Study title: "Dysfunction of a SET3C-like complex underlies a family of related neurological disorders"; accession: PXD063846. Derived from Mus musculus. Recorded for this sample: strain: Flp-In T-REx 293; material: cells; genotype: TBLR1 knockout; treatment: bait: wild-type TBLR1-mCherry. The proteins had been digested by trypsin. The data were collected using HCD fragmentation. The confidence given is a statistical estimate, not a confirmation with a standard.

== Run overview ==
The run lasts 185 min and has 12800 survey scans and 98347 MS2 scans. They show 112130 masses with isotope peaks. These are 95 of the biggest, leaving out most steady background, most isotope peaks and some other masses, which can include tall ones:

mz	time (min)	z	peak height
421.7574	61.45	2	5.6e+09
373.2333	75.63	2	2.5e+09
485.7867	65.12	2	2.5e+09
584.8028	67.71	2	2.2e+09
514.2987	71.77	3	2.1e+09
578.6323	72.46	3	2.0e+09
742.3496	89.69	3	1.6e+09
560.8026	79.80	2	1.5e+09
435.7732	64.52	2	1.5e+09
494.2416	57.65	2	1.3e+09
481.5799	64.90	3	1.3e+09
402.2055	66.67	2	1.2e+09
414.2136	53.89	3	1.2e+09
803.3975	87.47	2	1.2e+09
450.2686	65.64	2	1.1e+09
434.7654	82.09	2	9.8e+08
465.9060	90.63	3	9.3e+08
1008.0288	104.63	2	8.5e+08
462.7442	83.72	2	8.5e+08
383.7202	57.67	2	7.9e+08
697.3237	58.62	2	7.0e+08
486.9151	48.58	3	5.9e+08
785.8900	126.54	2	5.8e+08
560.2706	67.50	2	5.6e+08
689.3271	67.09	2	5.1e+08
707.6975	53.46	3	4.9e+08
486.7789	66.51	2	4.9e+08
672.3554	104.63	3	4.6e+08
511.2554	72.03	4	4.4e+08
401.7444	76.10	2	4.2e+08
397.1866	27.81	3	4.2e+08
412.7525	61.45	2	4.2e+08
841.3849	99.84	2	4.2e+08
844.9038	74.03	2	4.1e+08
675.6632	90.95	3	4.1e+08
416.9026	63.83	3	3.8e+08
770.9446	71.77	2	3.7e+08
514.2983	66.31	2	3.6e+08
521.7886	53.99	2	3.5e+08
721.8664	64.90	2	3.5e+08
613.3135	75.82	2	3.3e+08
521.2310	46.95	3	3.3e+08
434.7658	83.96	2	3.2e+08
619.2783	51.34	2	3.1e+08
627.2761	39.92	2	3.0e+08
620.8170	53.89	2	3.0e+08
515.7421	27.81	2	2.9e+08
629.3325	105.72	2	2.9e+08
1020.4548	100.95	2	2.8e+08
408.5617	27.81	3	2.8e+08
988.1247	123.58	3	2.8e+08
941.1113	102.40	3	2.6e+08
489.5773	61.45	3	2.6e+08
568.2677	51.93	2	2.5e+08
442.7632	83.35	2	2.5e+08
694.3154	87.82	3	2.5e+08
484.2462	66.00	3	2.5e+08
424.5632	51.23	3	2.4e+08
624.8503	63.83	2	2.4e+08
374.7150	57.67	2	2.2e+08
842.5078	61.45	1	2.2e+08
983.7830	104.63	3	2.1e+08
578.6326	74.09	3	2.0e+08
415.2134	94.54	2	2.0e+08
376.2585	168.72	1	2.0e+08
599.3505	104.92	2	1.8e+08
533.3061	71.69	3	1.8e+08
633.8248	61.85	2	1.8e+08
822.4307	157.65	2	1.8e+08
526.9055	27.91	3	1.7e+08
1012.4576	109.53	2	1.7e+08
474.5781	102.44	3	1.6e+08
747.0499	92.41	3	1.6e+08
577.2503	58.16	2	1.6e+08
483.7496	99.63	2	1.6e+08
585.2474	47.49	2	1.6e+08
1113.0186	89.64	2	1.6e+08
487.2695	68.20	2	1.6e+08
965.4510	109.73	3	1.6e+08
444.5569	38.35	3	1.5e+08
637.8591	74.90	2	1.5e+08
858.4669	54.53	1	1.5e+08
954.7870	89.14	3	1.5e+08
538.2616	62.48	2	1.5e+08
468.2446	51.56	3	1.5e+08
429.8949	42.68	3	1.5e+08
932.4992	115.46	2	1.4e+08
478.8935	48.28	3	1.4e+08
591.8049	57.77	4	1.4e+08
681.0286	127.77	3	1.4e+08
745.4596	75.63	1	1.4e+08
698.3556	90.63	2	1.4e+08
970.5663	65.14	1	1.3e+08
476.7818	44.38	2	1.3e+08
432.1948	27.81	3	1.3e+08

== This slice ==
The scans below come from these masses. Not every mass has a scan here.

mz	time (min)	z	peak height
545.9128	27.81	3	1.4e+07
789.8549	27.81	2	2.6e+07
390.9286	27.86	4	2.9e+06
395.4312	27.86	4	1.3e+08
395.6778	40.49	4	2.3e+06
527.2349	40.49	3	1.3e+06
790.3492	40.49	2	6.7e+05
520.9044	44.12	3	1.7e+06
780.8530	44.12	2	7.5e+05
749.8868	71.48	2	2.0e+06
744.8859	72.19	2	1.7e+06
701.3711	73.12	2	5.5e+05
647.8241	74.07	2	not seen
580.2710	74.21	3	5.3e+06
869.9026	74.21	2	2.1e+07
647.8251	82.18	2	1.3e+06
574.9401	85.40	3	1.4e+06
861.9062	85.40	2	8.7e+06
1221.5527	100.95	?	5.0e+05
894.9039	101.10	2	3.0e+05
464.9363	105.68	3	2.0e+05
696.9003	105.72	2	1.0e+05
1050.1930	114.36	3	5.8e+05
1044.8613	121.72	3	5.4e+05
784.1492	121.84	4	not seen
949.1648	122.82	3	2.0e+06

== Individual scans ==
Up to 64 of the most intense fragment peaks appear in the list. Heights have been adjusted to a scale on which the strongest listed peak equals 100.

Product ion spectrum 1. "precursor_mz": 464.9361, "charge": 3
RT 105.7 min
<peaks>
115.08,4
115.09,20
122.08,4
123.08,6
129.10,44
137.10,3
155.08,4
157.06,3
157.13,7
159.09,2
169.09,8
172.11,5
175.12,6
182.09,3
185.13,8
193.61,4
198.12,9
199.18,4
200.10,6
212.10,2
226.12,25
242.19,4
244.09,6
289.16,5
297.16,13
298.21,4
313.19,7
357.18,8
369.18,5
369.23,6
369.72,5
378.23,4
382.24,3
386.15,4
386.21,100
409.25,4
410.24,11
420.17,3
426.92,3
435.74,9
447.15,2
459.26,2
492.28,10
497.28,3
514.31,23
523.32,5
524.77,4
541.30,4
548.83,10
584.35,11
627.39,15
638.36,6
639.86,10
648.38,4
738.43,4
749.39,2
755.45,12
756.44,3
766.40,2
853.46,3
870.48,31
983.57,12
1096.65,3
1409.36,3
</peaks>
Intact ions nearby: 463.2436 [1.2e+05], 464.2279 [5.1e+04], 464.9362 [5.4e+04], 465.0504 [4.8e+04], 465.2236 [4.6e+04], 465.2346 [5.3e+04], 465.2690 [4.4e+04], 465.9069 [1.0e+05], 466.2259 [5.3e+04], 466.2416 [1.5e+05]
Top candidate: PQALIDQLKPGGR
ID confidence: high
Annotated peaks:
175.12: y1
289.16: y3
386.21: y4
193.61: y4++
514.31: y5
627.39: y6
755.45: y7
378.23: y7++
870.48: y8
435.74: y8++
983.57: y9
492.28: y9++
1096.65: y10
548.83: y10++
584.35: y11++
648.38: y12++
226.12: b2
297.16: b3
410.24: b4
523.32: b5
638.36: b6
766.40: b7
497.28: y5-NH3
738.43: y7-NH3
853.46: y8-NH3
639.86: y12-NH3++
749.39: b7-NH3
198.12: a2
382.24: a4
459.26: p-NH3+++
155.08: PG internal
157.13: AL-CO internal
172.11: QA-CO internal
185.13: AL internal
200.10: QA internal
212.10: PGG internal
242.19: LK internal
244.09: DQ internal
298.21: ALI internal
313.19: QAL internal
357.18: IDQ internal

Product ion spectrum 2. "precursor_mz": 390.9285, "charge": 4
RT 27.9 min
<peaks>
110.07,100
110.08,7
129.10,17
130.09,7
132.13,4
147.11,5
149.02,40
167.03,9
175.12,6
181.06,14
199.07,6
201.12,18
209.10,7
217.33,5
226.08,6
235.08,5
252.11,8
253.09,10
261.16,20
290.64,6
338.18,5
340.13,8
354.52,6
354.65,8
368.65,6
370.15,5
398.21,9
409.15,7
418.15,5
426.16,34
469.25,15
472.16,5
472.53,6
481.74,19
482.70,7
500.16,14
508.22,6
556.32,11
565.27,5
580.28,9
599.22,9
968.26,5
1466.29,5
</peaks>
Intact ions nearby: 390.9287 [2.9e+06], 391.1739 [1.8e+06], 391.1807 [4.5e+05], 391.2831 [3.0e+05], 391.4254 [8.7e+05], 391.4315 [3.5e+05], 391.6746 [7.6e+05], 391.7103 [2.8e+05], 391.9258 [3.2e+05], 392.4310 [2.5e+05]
Top candidate: QD(-h2o)NC(cam)VHDLQAHNK
ID confidence: fairly high
Annotated peaks:
147.11: y1
261.16: y2
398.21: y3
469.25: y4
481.74: y8++
354.52: y9+++
226.08: b2
340.13: b3
500.16: b4
599.22: b5
368.65: b6++
426.16: b7++
482.70: b8++
129.10: y1-H2O
130.09: y1-NH3
580.28: y5-NH3
290.64: y5-NH3++
472.16: a4
209.10: AH internal
252.11: HN internal
253.09: HD internal
110.07: immonium H

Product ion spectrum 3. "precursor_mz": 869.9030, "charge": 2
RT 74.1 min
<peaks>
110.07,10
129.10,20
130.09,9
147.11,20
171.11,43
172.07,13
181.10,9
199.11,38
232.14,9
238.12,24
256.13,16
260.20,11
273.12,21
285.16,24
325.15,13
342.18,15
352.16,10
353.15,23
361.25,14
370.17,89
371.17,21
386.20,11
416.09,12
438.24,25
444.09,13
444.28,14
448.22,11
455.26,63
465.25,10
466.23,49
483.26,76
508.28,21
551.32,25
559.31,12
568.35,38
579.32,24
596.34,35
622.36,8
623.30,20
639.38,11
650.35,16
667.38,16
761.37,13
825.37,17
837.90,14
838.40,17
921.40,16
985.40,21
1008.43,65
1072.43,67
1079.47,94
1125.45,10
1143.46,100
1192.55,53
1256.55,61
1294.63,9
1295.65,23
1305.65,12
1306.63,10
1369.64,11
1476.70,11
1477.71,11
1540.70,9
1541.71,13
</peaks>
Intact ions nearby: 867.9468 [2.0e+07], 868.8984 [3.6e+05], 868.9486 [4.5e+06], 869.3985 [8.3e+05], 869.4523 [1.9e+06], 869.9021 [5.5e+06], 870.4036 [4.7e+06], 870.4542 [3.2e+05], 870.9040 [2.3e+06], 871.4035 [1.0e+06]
Top candidate: PTGNLLASC(cam)SDDM(ox)TLK
ID confidence: high
Annotated peaks:
147.11: y1
260.20: y2
361.25: y3
508.28: y4
623.30: y5
825.37: y7
985.40: y8
1072.43: y9
1143.46: y10
1256.55: y11
1369.64: y12
1540.70: y14
199.11: b2
256.13: b3
370.17: b4
483.26: b5
596.34: b6
667.38: b7
129.10: y1-H2O
130.09: y1-NH3
444.28: y4-CH4SO
559.31: y5-CH4SO
761.37: y7-CH4SO
921.40: y8-CH4SO
1008.43: y9-CH4SO
1079.47: y10-CH4SO
1125.45: y10-H2O
1192.55: y11-CH4SO
1476.70: y14-CH4SO
181.10: b2-H2O
238.12: b3-H2O
352.16: b4-H2O
353.15: b4-NH3
465.25: b5-H2O
466.23: b5-NH3
579.32: b6-NH3
650.35: b7-NH3
171.11: a2
342.18: a4
455.26: a5
568.35: a6
639.38: a7
837.90: p-CH4SO++
172.07: GN internal
273.12: TGN internal
285.16: GNL internal
386.20: TGNL internal
838.40: p-CH4SO++ isotope
1477.71: y14-CH4SO isotope
1541.71: y14 isotope

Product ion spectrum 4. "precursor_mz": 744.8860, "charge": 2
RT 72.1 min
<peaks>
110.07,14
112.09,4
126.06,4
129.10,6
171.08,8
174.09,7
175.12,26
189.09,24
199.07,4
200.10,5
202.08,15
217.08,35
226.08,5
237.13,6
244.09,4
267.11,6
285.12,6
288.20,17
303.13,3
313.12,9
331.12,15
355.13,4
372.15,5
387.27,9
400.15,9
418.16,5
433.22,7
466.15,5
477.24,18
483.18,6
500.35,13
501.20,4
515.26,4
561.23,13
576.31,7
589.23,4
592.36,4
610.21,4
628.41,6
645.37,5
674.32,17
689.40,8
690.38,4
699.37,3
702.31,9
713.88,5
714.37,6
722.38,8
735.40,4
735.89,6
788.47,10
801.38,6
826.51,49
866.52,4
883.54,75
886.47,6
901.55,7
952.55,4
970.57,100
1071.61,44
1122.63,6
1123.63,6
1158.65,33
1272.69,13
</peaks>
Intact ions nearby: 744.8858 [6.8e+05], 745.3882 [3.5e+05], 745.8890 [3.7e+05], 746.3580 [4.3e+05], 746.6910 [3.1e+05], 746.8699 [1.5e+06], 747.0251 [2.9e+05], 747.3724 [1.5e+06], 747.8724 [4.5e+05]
Top candidate: SENSTSGPTQLVLR
ID confidence: high
Annotated peaks:
175.12: y1
288.20: y2
387.27: y3
500.35: y4
628.41: y5
826.51: y7
883.54: y8
970.57: y9
1071.61: y10
1158.65: y11
1272.69: y12
217.08: b2
331.12: b3
418.16: b4
952.55: y9-H2O
199.07: b2-H2O
313.12: b3-H2O
400.15: b4-H2O
189.09: a2
303.13: a3
174.09: NS-CO internal
202.08: NS internal
226.08: EN-H2O internal
244.09: EN internal
112.09: immonium R-NH3

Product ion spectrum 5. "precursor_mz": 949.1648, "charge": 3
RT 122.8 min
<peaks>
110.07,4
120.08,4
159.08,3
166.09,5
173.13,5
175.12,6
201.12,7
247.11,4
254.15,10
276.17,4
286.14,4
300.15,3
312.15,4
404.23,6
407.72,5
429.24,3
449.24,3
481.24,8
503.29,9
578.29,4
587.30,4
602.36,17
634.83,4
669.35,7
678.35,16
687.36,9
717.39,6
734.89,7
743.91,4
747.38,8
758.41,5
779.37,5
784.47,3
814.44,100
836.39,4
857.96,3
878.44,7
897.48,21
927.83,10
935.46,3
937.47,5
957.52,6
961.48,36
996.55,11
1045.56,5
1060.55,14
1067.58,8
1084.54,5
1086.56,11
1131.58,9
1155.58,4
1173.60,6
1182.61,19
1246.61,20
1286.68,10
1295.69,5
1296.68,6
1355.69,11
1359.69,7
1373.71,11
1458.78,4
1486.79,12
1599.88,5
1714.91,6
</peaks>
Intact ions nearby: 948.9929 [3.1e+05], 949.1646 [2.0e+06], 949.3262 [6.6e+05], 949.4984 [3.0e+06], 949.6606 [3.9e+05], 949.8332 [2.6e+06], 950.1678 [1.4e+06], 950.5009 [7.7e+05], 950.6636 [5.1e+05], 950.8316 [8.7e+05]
Top candidate: GTLFDGRPIESLSLIDAVM(ox)PDVVQTR
ID confidence: high
Annotated peaks:
175.12: y1
276.17: y2
404.23: y3
503.29: y4
602.36: y5
717.39: y6
814.44: y7
407.72: y7++
961.48: y8
481.24: y8++
1060.55: y9
1131.58: y10
1246.61: y11
1359.69: y12
159.08: b2
747.38: b7
957.52: b9
1086.56: b10
1173.60: b11
587.30: b11++
1286.68: b12
1373.71: b13
687.36: b13++
1486.79: b14
743.91: b14++
1599.88: b15
1714.91: b16
857.96: b16++
897.48: y8-CH4SO
449.24: y8-CH4SO++
996.55: y9-CH4SO
1067.58: y10-CH4SO
1182.61: y11-CH4SO
1295.69: y12-CH4SO
254.15: b3-H2O
1155.58: b11-H2O
578.29: b11-H2O++
634.83: b12-H2O++
1355.69: b13-H2O
678.35: b13-H2O++
734.89: b14-H2O++
927.83: p-CH4SO+++
173.13: SL-CO internal
201.12: SL internal
247.11: VM(ox) internal
286.14: DAV internal
300.15: IDA internal
312.15: PDV internal
429.24: SLID internal
120.08: immonium F

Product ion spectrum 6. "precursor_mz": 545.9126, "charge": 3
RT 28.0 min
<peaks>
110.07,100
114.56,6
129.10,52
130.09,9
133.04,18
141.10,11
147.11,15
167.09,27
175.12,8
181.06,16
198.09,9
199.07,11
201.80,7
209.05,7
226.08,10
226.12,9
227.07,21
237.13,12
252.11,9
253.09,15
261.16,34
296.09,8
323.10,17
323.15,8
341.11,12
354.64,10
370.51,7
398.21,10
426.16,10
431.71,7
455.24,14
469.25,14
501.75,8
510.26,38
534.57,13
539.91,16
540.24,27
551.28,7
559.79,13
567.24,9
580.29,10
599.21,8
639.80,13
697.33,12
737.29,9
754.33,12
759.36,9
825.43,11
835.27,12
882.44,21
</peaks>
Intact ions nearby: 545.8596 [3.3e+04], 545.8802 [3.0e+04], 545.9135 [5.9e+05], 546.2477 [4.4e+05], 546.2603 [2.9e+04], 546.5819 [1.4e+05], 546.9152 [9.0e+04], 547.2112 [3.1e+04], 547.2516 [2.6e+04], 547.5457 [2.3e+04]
Top candidate: QDNC(cam)VHD(cam)LQAHNK
ID confidence: low
Other contenders: QDNC(cam)VH(cam)DLQAHNK, very low
Localization is not certain.
Annotated peaks, taking the likeliest candidate:
147.11: y1
261.16: y2
398.21: y3
469.25: y4
882.44: y7
510.26: y8++
559.79: y9++
639.80: y10++
754.33: y12++
129.10: y1-H2O
130.09: y1-NH3
580.29: y5-NH3
551.28: y9-NH3++
226.08: b2-H2O
227.07: b2-NH3
341.11: b3-NH3
539.91: p-H2O+++
540.24: p-NH3+++
237.13: VH internal
252.11: HN internal
323.15: AHN internal
110.07: immonium H
133.04: immonium C(cam)

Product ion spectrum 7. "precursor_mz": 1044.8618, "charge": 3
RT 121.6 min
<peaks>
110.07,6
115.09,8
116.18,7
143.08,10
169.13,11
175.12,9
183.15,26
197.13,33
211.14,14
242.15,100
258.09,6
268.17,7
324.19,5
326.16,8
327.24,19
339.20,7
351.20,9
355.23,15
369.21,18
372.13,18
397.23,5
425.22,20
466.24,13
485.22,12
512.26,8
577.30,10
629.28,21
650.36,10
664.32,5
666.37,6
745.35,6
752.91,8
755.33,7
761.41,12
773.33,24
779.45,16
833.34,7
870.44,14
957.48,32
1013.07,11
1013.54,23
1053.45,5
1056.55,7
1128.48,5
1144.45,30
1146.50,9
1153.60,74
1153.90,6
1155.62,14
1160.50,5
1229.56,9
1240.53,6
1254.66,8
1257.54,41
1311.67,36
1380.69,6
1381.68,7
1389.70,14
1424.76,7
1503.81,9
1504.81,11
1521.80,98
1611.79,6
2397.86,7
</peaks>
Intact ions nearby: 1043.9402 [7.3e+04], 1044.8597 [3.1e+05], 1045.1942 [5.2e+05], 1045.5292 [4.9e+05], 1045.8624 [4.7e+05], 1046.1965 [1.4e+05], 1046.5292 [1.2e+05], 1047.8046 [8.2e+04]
Top candidate: AAVIPPMVSC(cam)TPC(cam)NIPIGTPVSGYALYQR
ID confidence: high
Annotated peaks:
175.12: y1
466.24: y3
650.36: y5
870.44: y7
957.48: y8
1056.55: y9
1153.60: y10
577.30: y10++
1254.66: y11
1311.67: y12
1424.76: y13
1521.80: y14
761.41: y14++
143.08: b2
242.15: b3
355.23: b4
779.45: b8
1611.79: b15
1503.81: y14-H2O
1380.69: y25-H2O++
115.09: a2
327.24: a4
169.13: PV-CO internal
183.15: IP-CO internal
197.13: PV internal
211.14: IP internal
258.09: PC(cam) internal
268.17: PIG internal
326.16: PPM internal
369.21: PIGT internal
372.13: PC(cam)N internal
425.22: PPMV internal
485.22: PC(cam)NI internal
512.26: PPMVS internal
1504.81: y14-H2O isotope

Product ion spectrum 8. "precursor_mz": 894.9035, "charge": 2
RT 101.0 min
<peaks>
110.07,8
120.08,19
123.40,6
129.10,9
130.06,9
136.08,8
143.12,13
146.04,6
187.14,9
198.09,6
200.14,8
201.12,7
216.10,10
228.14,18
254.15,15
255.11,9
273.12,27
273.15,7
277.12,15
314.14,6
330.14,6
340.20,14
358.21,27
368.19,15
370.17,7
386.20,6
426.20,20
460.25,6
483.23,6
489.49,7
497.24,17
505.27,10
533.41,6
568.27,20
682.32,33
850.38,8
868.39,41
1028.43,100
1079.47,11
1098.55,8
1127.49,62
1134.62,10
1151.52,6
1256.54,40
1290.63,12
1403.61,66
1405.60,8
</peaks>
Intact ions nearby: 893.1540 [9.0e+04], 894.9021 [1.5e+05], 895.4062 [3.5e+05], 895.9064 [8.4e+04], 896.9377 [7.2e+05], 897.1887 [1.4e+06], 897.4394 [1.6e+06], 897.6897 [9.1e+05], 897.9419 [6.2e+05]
Top candidate: GTGGIFEVC(cam)WNARGDK + a sodium ion in place of a proton (+21.982 Da) (site open)
ID confidence: fairly high
Annotated peaks:
497.24: y4
568.27: y5
682.32: y6
868.39: y7
1028.43: y8
1127.49: y9
1256.54: y10
1403.61: y11
216.10: b3
273.12: b4
386.20: b5
129.10: y1-H2O
850.38: y7-H2O
198.09: b3-H2O
255.11: b4-H2O
368.19: b5-H2O
358.21: a5
120.08: immonium F

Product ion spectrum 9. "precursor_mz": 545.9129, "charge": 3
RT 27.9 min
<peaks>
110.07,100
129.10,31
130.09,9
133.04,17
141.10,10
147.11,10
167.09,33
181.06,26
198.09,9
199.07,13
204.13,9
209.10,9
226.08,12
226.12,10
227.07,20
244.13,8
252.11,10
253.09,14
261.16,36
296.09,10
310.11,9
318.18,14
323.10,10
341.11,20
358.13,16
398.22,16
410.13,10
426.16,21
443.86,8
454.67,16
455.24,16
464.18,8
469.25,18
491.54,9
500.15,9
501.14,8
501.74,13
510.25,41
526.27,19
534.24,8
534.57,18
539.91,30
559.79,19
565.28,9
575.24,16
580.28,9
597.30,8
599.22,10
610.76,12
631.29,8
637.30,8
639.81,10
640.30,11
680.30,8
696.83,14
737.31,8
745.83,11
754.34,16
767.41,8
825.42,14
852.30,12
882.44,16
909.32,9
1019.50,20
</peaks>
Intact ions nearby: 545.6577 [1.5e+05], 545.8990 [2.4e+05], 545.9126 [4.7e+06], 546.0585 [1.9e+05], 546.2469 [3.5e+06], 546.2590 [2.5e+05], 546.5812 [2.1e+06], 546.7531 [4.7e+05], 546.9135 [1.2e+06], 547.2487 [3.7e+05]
Top candidate: QDNC(cam)VHDLQAH(cam)NK
ID confidence: very low
Other contenders: QDNC(cam)VH(cam)DLQAHNK, very low; QDNC(cam)VHD(cam)LQAHNK, very low
Localization is not certain.
Annotated peaks, taking the likeliest candidate:
147.11: y1
261.16: y2
455.24: y3
526.27: y4
767.41: y6
882.44: y7
1019.50: y8
510.25: y8++
559.79: y9++
639.81: y10++
696.83: y11++
754.34: y12++
358.13: b3
129.10: y1-H2O
130.09: y1-NH3
244.13: y2-NH3
637.30: y5-NH3
501.74: y8-NH3++
631.29: y10-NH3++
745.83: y12-NH3++
226.08: b2-H2O
227.07: b2-NH3
341.11: b3-NH3
500.15: b4-H2O
501.14: b4-NH3
599.22: b5-H2O
852.30: b7-NH3
426.16: b7-H2O++
539.91: p-H2O+++
253.09: HD internal
110.07: immonium H
133.04: immonium C(cam)
640.30: y10++ isotope

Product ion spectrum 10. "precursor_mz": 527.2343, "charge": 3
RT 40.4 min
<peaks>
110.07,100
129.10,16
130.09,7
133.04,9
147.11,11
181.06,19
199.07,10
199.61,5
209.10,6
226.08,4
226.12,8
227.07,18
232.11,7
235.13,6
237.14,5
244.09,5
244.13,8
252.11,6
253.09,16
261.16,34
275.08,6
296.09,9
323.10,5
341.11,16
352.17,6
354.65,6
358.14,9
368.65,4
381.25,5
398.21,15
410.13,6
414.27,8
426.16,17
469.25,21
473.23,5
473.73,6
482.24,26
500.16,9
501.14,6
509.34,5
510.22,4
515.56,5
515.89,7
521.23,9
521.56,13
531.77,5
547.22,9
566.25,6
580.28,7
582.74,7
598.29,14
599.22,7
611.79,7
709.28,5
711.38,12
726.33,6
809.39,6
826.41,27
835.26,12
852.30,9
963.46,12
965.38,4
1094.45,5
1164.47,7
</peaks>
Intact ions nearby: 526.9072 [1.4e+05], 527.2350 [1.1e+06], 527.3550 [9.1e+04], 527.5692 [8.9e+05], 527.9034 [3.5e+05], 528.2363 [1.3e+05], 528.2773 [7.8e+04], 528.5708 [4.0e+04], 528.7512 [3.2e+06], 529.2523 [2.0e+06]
Against scan 2, the neutral mass is about 19.00 Da heavier. Recurring here: scan 2's y1, y2, y3 and y4.
Top candidate: QDNC(cam)VHDLQ(deam)AHNK
ID confidence: high
Annotated peaks:
147.11: y1
261.16: y2
398.21: y3
199.61: y3++
469.25: y4
235.13: y4++
598.29: y5
711.38: y6
826.41: y7
963.46: y8
482.24: y8++
531.77: y9++
611.79: y10++
726.33: y12++
244.09: b2
358.14: b3
129.10: y1-H2O
130.09: y1-NH3
244.13: y2-NH3
809.39: y7-NH3
473.23: y8-H2O++
473.73: y8-NH3++
226.08: b2-H2O
227.07: b2-NH3
341.11: b3-NH3
500.16: b4-H2O
501.14: b4-NH3
599.22: b5-H2O
368.65: b6-H2O++
852.30: b7-NH3
426.16: b7-H2O++
965.38: b8-NH3
547.22: b9-H2O++
1164.47: b10-H2O
582.74: b10-H2O++
521.23: p-H2O+++
521.56: p-NH3+++
209.10: AH internal
237.14: VH internal
252.11: HN internal
253.09: HD internal
275.08: NC(cam) internal
110.07: immonium H
133.04: immonium C(cam)

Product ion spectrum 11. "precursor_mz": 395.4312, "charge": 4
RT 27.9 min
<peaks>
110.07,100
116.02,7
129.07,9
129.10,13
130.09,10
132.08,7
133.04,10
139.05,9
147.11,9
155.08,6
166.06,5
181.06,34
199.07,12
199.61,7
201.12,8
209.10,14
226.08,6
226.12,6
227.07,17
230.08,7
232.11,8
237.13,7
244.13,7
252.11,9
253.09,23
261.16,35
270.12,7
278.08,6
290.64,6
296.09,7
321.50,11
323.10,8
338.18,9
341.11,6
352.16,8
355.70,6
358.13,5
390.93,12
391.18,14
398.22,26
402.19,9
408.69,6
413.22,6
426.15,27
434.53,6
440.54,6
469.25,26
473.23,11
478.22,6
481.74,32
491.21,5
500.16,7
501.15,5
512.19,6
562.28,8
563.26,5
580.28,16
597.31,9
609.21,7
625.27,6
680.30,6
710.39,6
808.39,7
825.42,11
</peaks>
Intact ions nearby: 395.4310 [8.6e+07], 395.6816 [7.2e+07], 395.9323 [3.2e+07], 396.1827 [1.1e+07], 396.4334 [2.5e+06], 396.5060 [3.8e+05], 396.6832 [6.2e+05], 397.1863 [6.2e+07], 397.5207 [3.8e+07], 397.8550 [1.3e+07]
Against scan 10, the neutral mass is about 0.99 Da lighter. Recurring here: scan 10's b3, y1, y2, y3, y3++ and y4. Moved by the same mass, divided by the ion's charge: that scan's y5 to 597.31, y6 to 710.39, y7 to 825.42, y8++ to 481.74.
Top candidate: QDNC(cam)VHDLQAHNK
ID confidence: high
Annotated peaks:
147.11: y1
261.16: y2
398.22: y3
199.61: y3++
469.25: y4
597.31: y5
710.39: y6
355.70: y6++
825.42: y7
413.22: y7++
481.74: y8++
321.50: y8+++
358.13: b3
129.10: y1-H2O
130.09: y1-NH3
244.13: y2-NH3
580.28: y5-NH3
290.64: y5-NH3++
808.39: y7-NH3
473.23: y8-NH3++
226.08: b2-H2O
227.07: b2-NH3
341.11: b3-NH3
500.16: b4-H2O
426.15: b7-H2O++
390.93: p-H2O++++
391.18: p-NH3++++
209.10: AH internal
230.08: DN internal
237.13: VH internal
252.11: HN internal
253.09: HD internal
352.16: VHD internal
512.19: C(cam)VHD internal
110.07: immonium H
133.04: immonium C(cam)

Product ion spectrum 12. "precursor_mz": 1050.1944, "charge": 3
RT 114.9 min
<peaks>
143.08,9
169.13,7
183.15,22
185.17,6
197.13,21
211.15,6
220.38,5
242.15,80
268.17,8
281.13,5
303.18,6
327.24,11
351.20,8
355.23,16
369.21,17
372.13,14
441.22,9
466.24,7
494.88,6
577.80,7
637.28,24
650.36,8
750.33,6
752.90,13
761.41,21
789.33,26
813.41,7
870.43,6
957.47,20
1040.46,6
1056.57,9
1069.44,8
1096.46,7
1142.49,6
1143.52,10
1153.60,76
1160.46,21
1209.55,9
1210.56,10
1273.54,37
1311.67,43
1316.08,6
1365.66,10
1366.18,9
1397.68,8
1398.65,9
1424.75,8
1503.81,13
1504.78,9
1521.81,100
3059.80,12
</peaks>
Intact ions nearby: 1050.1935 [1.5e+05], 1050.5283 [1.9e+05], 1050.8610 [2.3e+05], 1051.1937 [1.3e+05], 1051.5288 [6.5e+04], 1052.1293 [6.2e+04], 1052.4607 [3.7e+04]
Compared with scan 7, this peptide measures about 16.00 Da heavier. Recurring here: scan 7's y3, y5, y8, y10, y12, y13, y14 and y14++.
Top candidate: AAVIPPM(ox)VSC(cam)TPC(cam)NIPIGTPVSGYALYQR
ID confidence: fairly high
Annotated peaks:
303.18: y2
466.24: y3
650.36: y5
957.47: y8
1153.60: y10
1311.67: y12
1424.75: y13
1521.81: y14
761.41: y14++
1397.68: y25++
143.08: b2
242.15: b3
355.23: b4
1503.81: y14-H2O
1504.78: y14-NH3
327.24: a4
169.13: PV-CO internal
183.15: IP-CO internal
197.13: PV internal
211.15: IP internal
268.17: PIG internal
369.21: PIGT internal
372.13: PC(cam)N internal
441.22: PPM(ox)V internal

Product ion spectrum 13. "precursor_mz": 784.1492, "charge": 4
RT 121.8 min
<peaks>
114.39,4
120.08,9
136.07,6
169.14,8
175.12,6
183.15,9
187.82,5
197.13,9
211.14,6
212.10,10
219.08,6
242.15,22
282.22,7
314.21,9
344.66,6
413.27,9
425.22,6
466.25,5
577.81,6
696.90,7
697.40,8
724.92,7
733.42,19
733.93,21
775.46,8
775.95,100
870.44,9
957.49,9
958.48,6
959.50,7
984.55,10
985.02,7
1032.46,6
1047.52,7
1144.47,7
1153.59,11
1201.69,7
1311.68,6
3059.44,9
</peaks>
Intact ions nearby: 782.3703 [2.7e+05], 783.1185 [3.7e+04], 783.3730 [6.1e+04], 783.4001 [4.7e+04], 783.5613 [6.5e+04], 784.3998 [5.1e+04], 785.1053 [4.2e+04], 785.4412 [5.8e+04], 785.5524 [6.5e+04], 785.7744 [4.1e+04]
Top candidate: AAVIPPMVSC(cam)TPC(cam)NIPIGTPVSGYALYQR with an M+1 precursor
ID confidence: fairly high
Annotated peaks:
175.12: y1
466.25: y3
870.44: y7
957.49: y8
1153.59: y10
1311.68: y12
242.15: b3
136.07: immonium Y

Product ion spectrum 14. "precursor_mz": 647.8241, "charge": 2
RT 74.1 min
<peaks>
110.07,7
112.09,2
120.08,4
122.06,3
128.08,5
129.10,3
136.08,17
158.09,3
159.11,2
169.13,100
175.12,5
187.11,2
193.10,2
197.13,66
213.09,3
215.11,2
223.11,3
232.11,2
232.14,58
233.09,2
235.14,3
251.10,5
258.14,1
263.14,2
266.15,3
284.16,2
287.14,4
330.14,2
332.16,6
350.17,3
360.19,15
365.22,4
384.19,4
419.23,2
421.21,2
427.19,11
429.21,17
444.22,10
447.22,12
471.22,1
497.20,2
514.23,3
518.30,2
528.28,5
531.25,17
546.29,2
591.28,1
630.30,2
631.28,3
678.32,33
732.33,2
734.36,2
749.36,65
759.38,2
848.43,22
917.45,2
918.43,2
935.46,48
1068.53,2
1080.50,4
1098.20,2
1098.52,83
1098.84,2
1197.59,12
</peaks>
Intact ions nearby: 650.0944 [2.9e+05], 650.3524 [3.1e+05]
Top candidate: PVYSVAFSPDGR
ID confidence: high
Annotated peaks:
175.12: y1
232.14: y2
444.22: y4
531.25: y5
678.32: y6
749.36: y7
848.43: y8
935.46: y9
1098.52: y10
1197.59: y11
197.13: b2
360.19: b3
447.22: b4
546.29: b5
158.09: y1-NH3
215.11: y2-NH3
330.14: y3-NH3
427.19: y4-NH3
514.23: y5-NH3
732.33: y7-NH3
917.45: y9-H2O
918.43: y9-NH3
429.21: b4-H2O
528.28: b5-H2O
169.13: a2
419.23: a4
518.30: a5
159.11: SV-CO internal
187.11: SV internal
213.09: PD internal
223.11: YS-CO internal
233.09: YS-H2O internal
235.14: VY-CO internal
251.10: YS internal
258.14: SVA internal
263.14: VY internal
332.16: FSP internal
350.17: VYS internal
421.21: YSVA internal
112.09: immonium R-NH3
120.08: immonium F
136.08: immonium Y

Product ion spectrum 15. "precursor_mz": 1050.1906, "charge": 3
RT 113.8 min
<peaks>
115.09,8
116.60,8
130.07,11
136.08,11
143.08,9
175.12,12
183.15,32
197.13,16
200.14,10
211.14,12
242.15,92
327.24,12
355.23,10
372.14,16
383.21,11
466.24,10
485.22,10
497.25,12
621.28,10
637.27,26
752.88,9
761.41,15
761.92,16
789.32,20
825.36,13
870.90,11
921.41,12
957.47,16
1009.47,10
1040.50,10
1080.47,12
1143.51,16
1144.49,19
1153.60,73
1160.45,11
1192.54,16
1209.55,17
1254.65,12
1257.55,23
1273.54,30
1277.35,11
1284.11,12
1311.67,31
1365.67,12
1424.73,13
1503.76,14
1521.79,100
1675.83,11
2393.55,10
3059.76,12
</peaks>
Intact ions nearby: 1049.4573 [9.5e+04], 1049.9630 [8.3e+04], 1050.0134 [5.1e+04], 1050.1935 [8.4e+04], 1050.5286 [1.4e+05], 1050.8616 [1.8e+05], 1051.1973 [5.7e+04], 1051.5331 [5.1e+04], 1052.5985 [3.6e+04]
The same precursor as scan 12. Recurring here: scan 12's b4, y3, y8, y10, y12, y13, y14 and y14++.
Top candidate: AAVIPPM(ox)VSC(cam)TPC(cam)NIPIGTPVSGYALYQR
ID confidence: fairly high
Annotated peaks:
175.12: y1
466.24: y3
957.47: y8
1153.60: y10
1254.65: y11
1311.67: y12
1424.73: y13
1521.79: y14
761.41: y14++
1503.76: y27++
143.08: b2
242.15: b3
355.23: b4
752.88: y14-NH3++
115.09: a2
327.24: a4
183.15: IP-CO internal
197.13: PV internal
211.14: IP internal
372.14: PC(cam)N internal
136.08: immonium Y
761.92: y14++ isotope

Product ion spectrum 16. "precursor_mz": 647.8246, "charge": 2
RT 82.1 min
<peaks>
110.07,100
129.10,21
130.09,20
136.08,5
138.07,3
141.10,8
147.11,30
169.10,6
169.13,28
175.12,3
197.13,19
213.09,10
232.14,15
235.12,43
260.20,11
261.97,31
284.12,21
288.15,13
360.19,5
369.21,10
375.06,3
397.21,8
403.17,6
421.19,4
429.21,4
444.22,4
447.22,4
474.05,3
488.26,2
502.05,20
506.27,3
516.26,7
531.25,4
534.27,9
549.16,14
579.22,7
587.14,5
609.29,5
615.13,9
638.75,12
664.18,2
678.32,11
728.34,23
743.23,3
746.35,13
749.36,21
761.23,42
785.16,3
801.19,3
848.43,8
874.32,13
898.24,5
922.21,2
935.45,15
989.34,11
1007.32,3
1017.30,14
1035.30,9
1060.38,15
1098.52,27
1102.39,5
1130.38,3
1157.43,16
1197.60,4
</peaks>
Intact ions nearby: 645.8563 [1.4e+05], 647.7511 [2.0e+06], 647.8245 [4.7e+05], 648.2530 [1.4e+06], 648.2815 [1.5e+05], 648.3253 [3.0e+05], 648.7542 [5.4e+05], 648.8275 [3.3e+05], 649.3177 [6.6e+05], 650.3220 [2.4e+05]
Same precursor as scan 14, but 8 min later. Recurring here: that scan's y4, y5, y6, y7, y8, y9, y10 and y11.
Top candidate: PVYSVAFSPDGR
ID confidence: high
Annotated peaks:
175.12: y1
232.14: y2
444.22: y4
531.25: y5
678.32: y6
749.36: y7
848.43: y8
935.45: y9
1098.52: y10
1197.60: y11
197.13: b2
360.19: b3
447.22: b4
429.21: b4-H2O
169.13: a2
136.08: immonium Y

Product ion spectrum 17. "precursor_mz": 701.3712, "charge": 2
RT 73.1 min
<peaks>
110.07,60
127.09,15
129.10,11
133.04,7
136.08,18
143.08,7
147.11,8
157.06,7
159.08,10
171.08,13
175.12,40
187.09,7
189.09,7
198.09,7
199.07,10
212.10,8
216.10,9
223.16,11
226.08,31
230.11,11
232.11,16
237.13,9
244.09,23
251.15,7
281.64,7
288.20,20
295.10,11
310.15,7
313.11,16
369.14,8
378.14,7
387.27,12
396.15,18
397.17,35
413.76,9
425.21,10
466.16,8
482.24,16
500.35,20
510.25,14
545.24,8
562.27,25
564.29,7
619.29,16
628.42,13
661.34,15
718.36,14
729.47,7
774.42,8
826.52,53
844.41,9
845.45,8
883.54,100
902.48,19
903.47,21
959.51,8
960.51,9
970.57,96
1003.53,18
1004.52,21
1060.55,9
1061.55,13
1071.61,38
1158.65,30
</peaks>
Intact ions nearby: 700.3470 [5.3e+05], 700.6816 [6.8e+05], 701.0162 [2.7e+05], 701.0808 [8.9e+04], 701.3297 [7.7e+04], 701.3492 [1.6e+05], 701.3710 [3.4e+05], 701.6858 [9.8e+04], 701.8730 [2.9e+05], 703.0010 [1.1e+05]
Compared with scan 4, this peptide measures about 87.03 Da lighter. Recurring here: that scan's y3, y4, y5, y7, y8, y9, y10 and y11. Shifted by that mass: that scan's b3 to 244.09 (b2 here).
Top candidate: ENSTSGPTQLVLR
ID confidence: high
Annotated peaks:
175.12: y1
288.20: y2
387.27: y3
500.35: y4
628.42: y5
729.47: y6
826.52: y7
413.76: y7++
883.54: y8
970.57: y9
1071.61: y10
1158.65: y11
244.09: b2
226.08: b2-H2O
313.11: b3-H2O
216.10: a2
171.08: ST-H2O internal
189.09: ST internal
212.10: TQ-H2O internal
230.11: TQ internal

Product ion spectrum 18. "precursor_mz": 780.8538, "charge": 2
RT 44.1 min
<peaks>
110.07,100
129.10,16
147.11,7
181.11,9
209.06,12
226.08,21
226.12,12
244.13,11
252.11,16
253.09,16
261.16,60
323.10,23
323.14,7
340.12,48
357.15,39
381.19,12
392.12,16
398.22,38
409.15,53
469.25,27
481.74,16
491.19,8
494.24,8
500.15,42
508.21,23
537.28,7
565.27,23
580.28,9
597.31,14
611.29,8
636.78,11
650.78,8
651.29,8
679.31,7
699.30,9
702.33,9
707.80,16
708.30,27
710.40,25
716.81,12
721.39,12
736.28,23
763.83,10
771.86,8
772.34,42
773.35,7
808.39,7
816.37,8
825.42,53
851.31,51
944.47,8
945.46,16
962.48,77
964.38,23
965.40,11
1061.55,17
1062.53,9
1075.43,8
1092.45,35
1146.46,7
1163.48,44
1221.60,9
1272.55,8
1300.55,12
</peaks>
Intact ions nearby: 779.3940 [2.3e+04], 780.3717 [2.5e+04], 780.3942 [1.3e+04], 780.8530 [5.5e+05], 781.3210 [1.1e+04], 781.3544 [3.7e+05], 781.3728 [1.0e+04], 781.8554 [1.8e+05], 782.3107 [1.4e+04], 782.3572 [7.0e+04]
Same neutral mass as scan 2, at another charge, but 16 min later. The peaks in common include that scan's b2, b3, b4, y1, y2, y3, y4 and y8++.
Top candidate: QD(-h2o)NC(cam)VHDLQAHNK
ID confidence: fairly high
Annotated peaks:
147.11: y1
261.16: y2
398.22: y3
469.25: y4
597.31: y5
710.40: y6
825.42: y7
962.48: y8
481.74: y8++
1061.55: y9
611.29: y10++
226.08: b2
340.12: b3
500.15: b4
736.28: b6
851.31: b7
964.38: b8
1092.45: b9
1163.48: b10
1300.55: b11
650.78: b11++
707.80: b12++
129.10: y1-H2O
244.13: y2-NH3
381.19: y3-NH3
580.28: y5-NH3
808.39: y7-NH3
944.47: y8-H2O
945.46: y8-NH3
209.06: b2-NH3
323.10: b3-NH3
1075.43: b9-NH3
1146.46: b10-NH3
1272.55: a11
771.86: p-H2O++
772.34: p-NH3++
252.11: HN internal
253.09: HD internal
494.24: HDLQ internal
110.07: immonium H
708.30: b12++ isotope

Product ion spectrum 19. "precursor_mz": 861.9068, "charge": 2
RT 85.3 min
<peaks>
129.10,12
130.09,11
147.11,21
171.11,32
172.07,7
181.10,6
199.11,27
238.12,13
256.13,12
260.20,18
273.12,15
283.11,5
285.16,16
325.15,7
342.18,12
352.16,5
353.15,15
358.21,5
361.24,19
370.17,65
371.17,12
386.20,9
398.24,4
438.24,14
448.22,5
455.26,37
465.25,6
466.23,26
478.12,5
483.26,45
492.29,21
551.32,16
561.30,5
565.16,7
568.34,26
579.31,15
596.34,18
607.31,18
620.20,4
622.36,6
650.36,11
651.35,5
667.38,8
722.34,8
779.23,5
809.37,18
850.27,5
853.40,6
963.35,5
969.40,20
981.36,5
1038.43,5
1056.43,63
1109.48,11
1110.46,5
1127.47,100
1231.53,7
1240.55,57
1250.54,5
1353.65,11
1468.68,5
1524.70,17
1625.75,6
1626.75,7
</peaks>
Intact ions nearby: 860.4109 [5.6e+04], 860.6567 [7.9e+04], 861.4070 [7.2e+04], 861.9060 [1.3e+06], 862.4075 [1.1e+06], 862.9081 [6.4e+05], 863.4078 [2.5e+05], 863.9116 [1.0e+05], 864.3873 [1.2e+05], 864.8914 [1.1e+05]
Compared with scan 3, this peptide measures about 15.99 Da lighter. Recurring here: that scan's b3, b4, b5, b6, b7, y1, y2 and y3. Shifted by that mass: that scan's y4 to 492.29, y5 to 607.31, y7 to 809.37, y8 to 969.40, y9 to 1056.43.
Top candidate: PTGNLLASC(cam)SDDMTLK
ID confidence: high
Annotated peaks:
147.11: y1
260.20: y2
361.24: y3
492.29: y4
607.31: y5
722.34: y6
809.37: y7
969.40: y8
1056.43: y9
1127.47: y10
1240.55: y11
1353.65: y12
1524.70: y14
1625.75: y15
199.11: b2
256.13: b3
370.17: b4
483.26: b5
596.34: b6
667.38: b7
1231.53: b12
129.10: y1-H2O
130.09: y1-NH3
1038.43: y9-H2O
181.10: b2-H2O
238.12: b3-H2O
352.16: b4-H2O
353.15: b4-NH3
465.25: b5-H2O
466.23: b5-NH3
579.31: b6-NH3
650.36: b7-NH3
171.11: a2
342.18: a4
455.26: a5
568.34: a6
853.40: p-NH3++
172.07: GN internal
273.12: TGN internal
285.16: GNL internal
386.20: TGNL internal
398.24: GNLL internal
478.12: C(cam)SDD internal
1626.75: y15 isotope

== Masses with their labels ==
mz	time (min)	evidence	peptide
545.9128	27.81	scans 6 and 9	QDNC(cam)VHD(cam)LQAHNK (only a guess)
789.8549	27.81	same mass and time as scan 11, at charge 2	QDNC(cam)VHDLQAHNK
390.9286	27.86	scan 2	QD(-h2o)NC(cam)VHDLQAHNK
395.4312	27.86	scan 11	QDNC(cam)VHDLQAHNK
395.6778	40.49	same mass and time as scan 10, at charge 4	QDNC(cam)VHDLQ(deam)AHNK
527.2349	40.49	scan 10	QDNC(cam)VHDLQ(deam)AHNK
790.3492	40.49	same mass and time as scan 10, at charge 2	QDNC(cam)VHDLQ(deam)AHNK
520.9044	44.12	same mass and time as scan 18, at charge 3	QD(-h2o)NC(cam)VHDLQAHNK
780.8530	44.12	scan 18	QD(-h2o)NC(cam)VHDLQAHNK
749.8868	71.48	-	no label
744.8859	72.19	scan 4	SENSTSGPTQLVLR
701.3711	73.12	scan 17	ENSTSGPTQLVLR
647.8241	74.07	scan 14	PVYSVAFSPDGR
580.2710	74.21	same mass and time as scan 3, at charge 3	PTGNLLASC(cam)SDDM(ox)TLK
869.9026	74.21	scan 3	PTGNLLASC(cam)SDDM(ox)TLK
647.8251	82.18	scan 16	PVYSVAFSPDGR
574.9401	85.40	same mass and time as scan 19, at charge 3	PTGNLLASC(cam)SDDMTLK
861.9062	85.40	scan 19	PTGNLLASC(cam)SDDMTLK
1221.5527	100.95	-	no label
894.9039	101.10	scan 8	GTGGIFEVC(cam)WNARGDK + a sodium ion in place of a proton (+21.982 Da) (site open)
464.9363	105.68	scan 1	PQALIDQLKPGGR
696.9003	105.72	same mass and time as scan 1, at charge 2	PQALIDQLKPGGR
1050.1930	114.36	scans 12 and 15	AAVIPPM(ox)VSC(cam)TPC(cam)NIPIGTPVSGYALYQR
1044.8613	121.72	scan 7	AAVIPPMVSC(cam)TPC(cam)NIPIGTPVSGYALYQR
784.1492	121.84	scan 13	AAVIPPMVSC(cam)TPC(cam)NIPIGTPVSGYALYQR with an M+1 precursor
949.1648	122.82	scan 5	GTLFDGRPIESLSLIDAVM(ox)PDVVQTR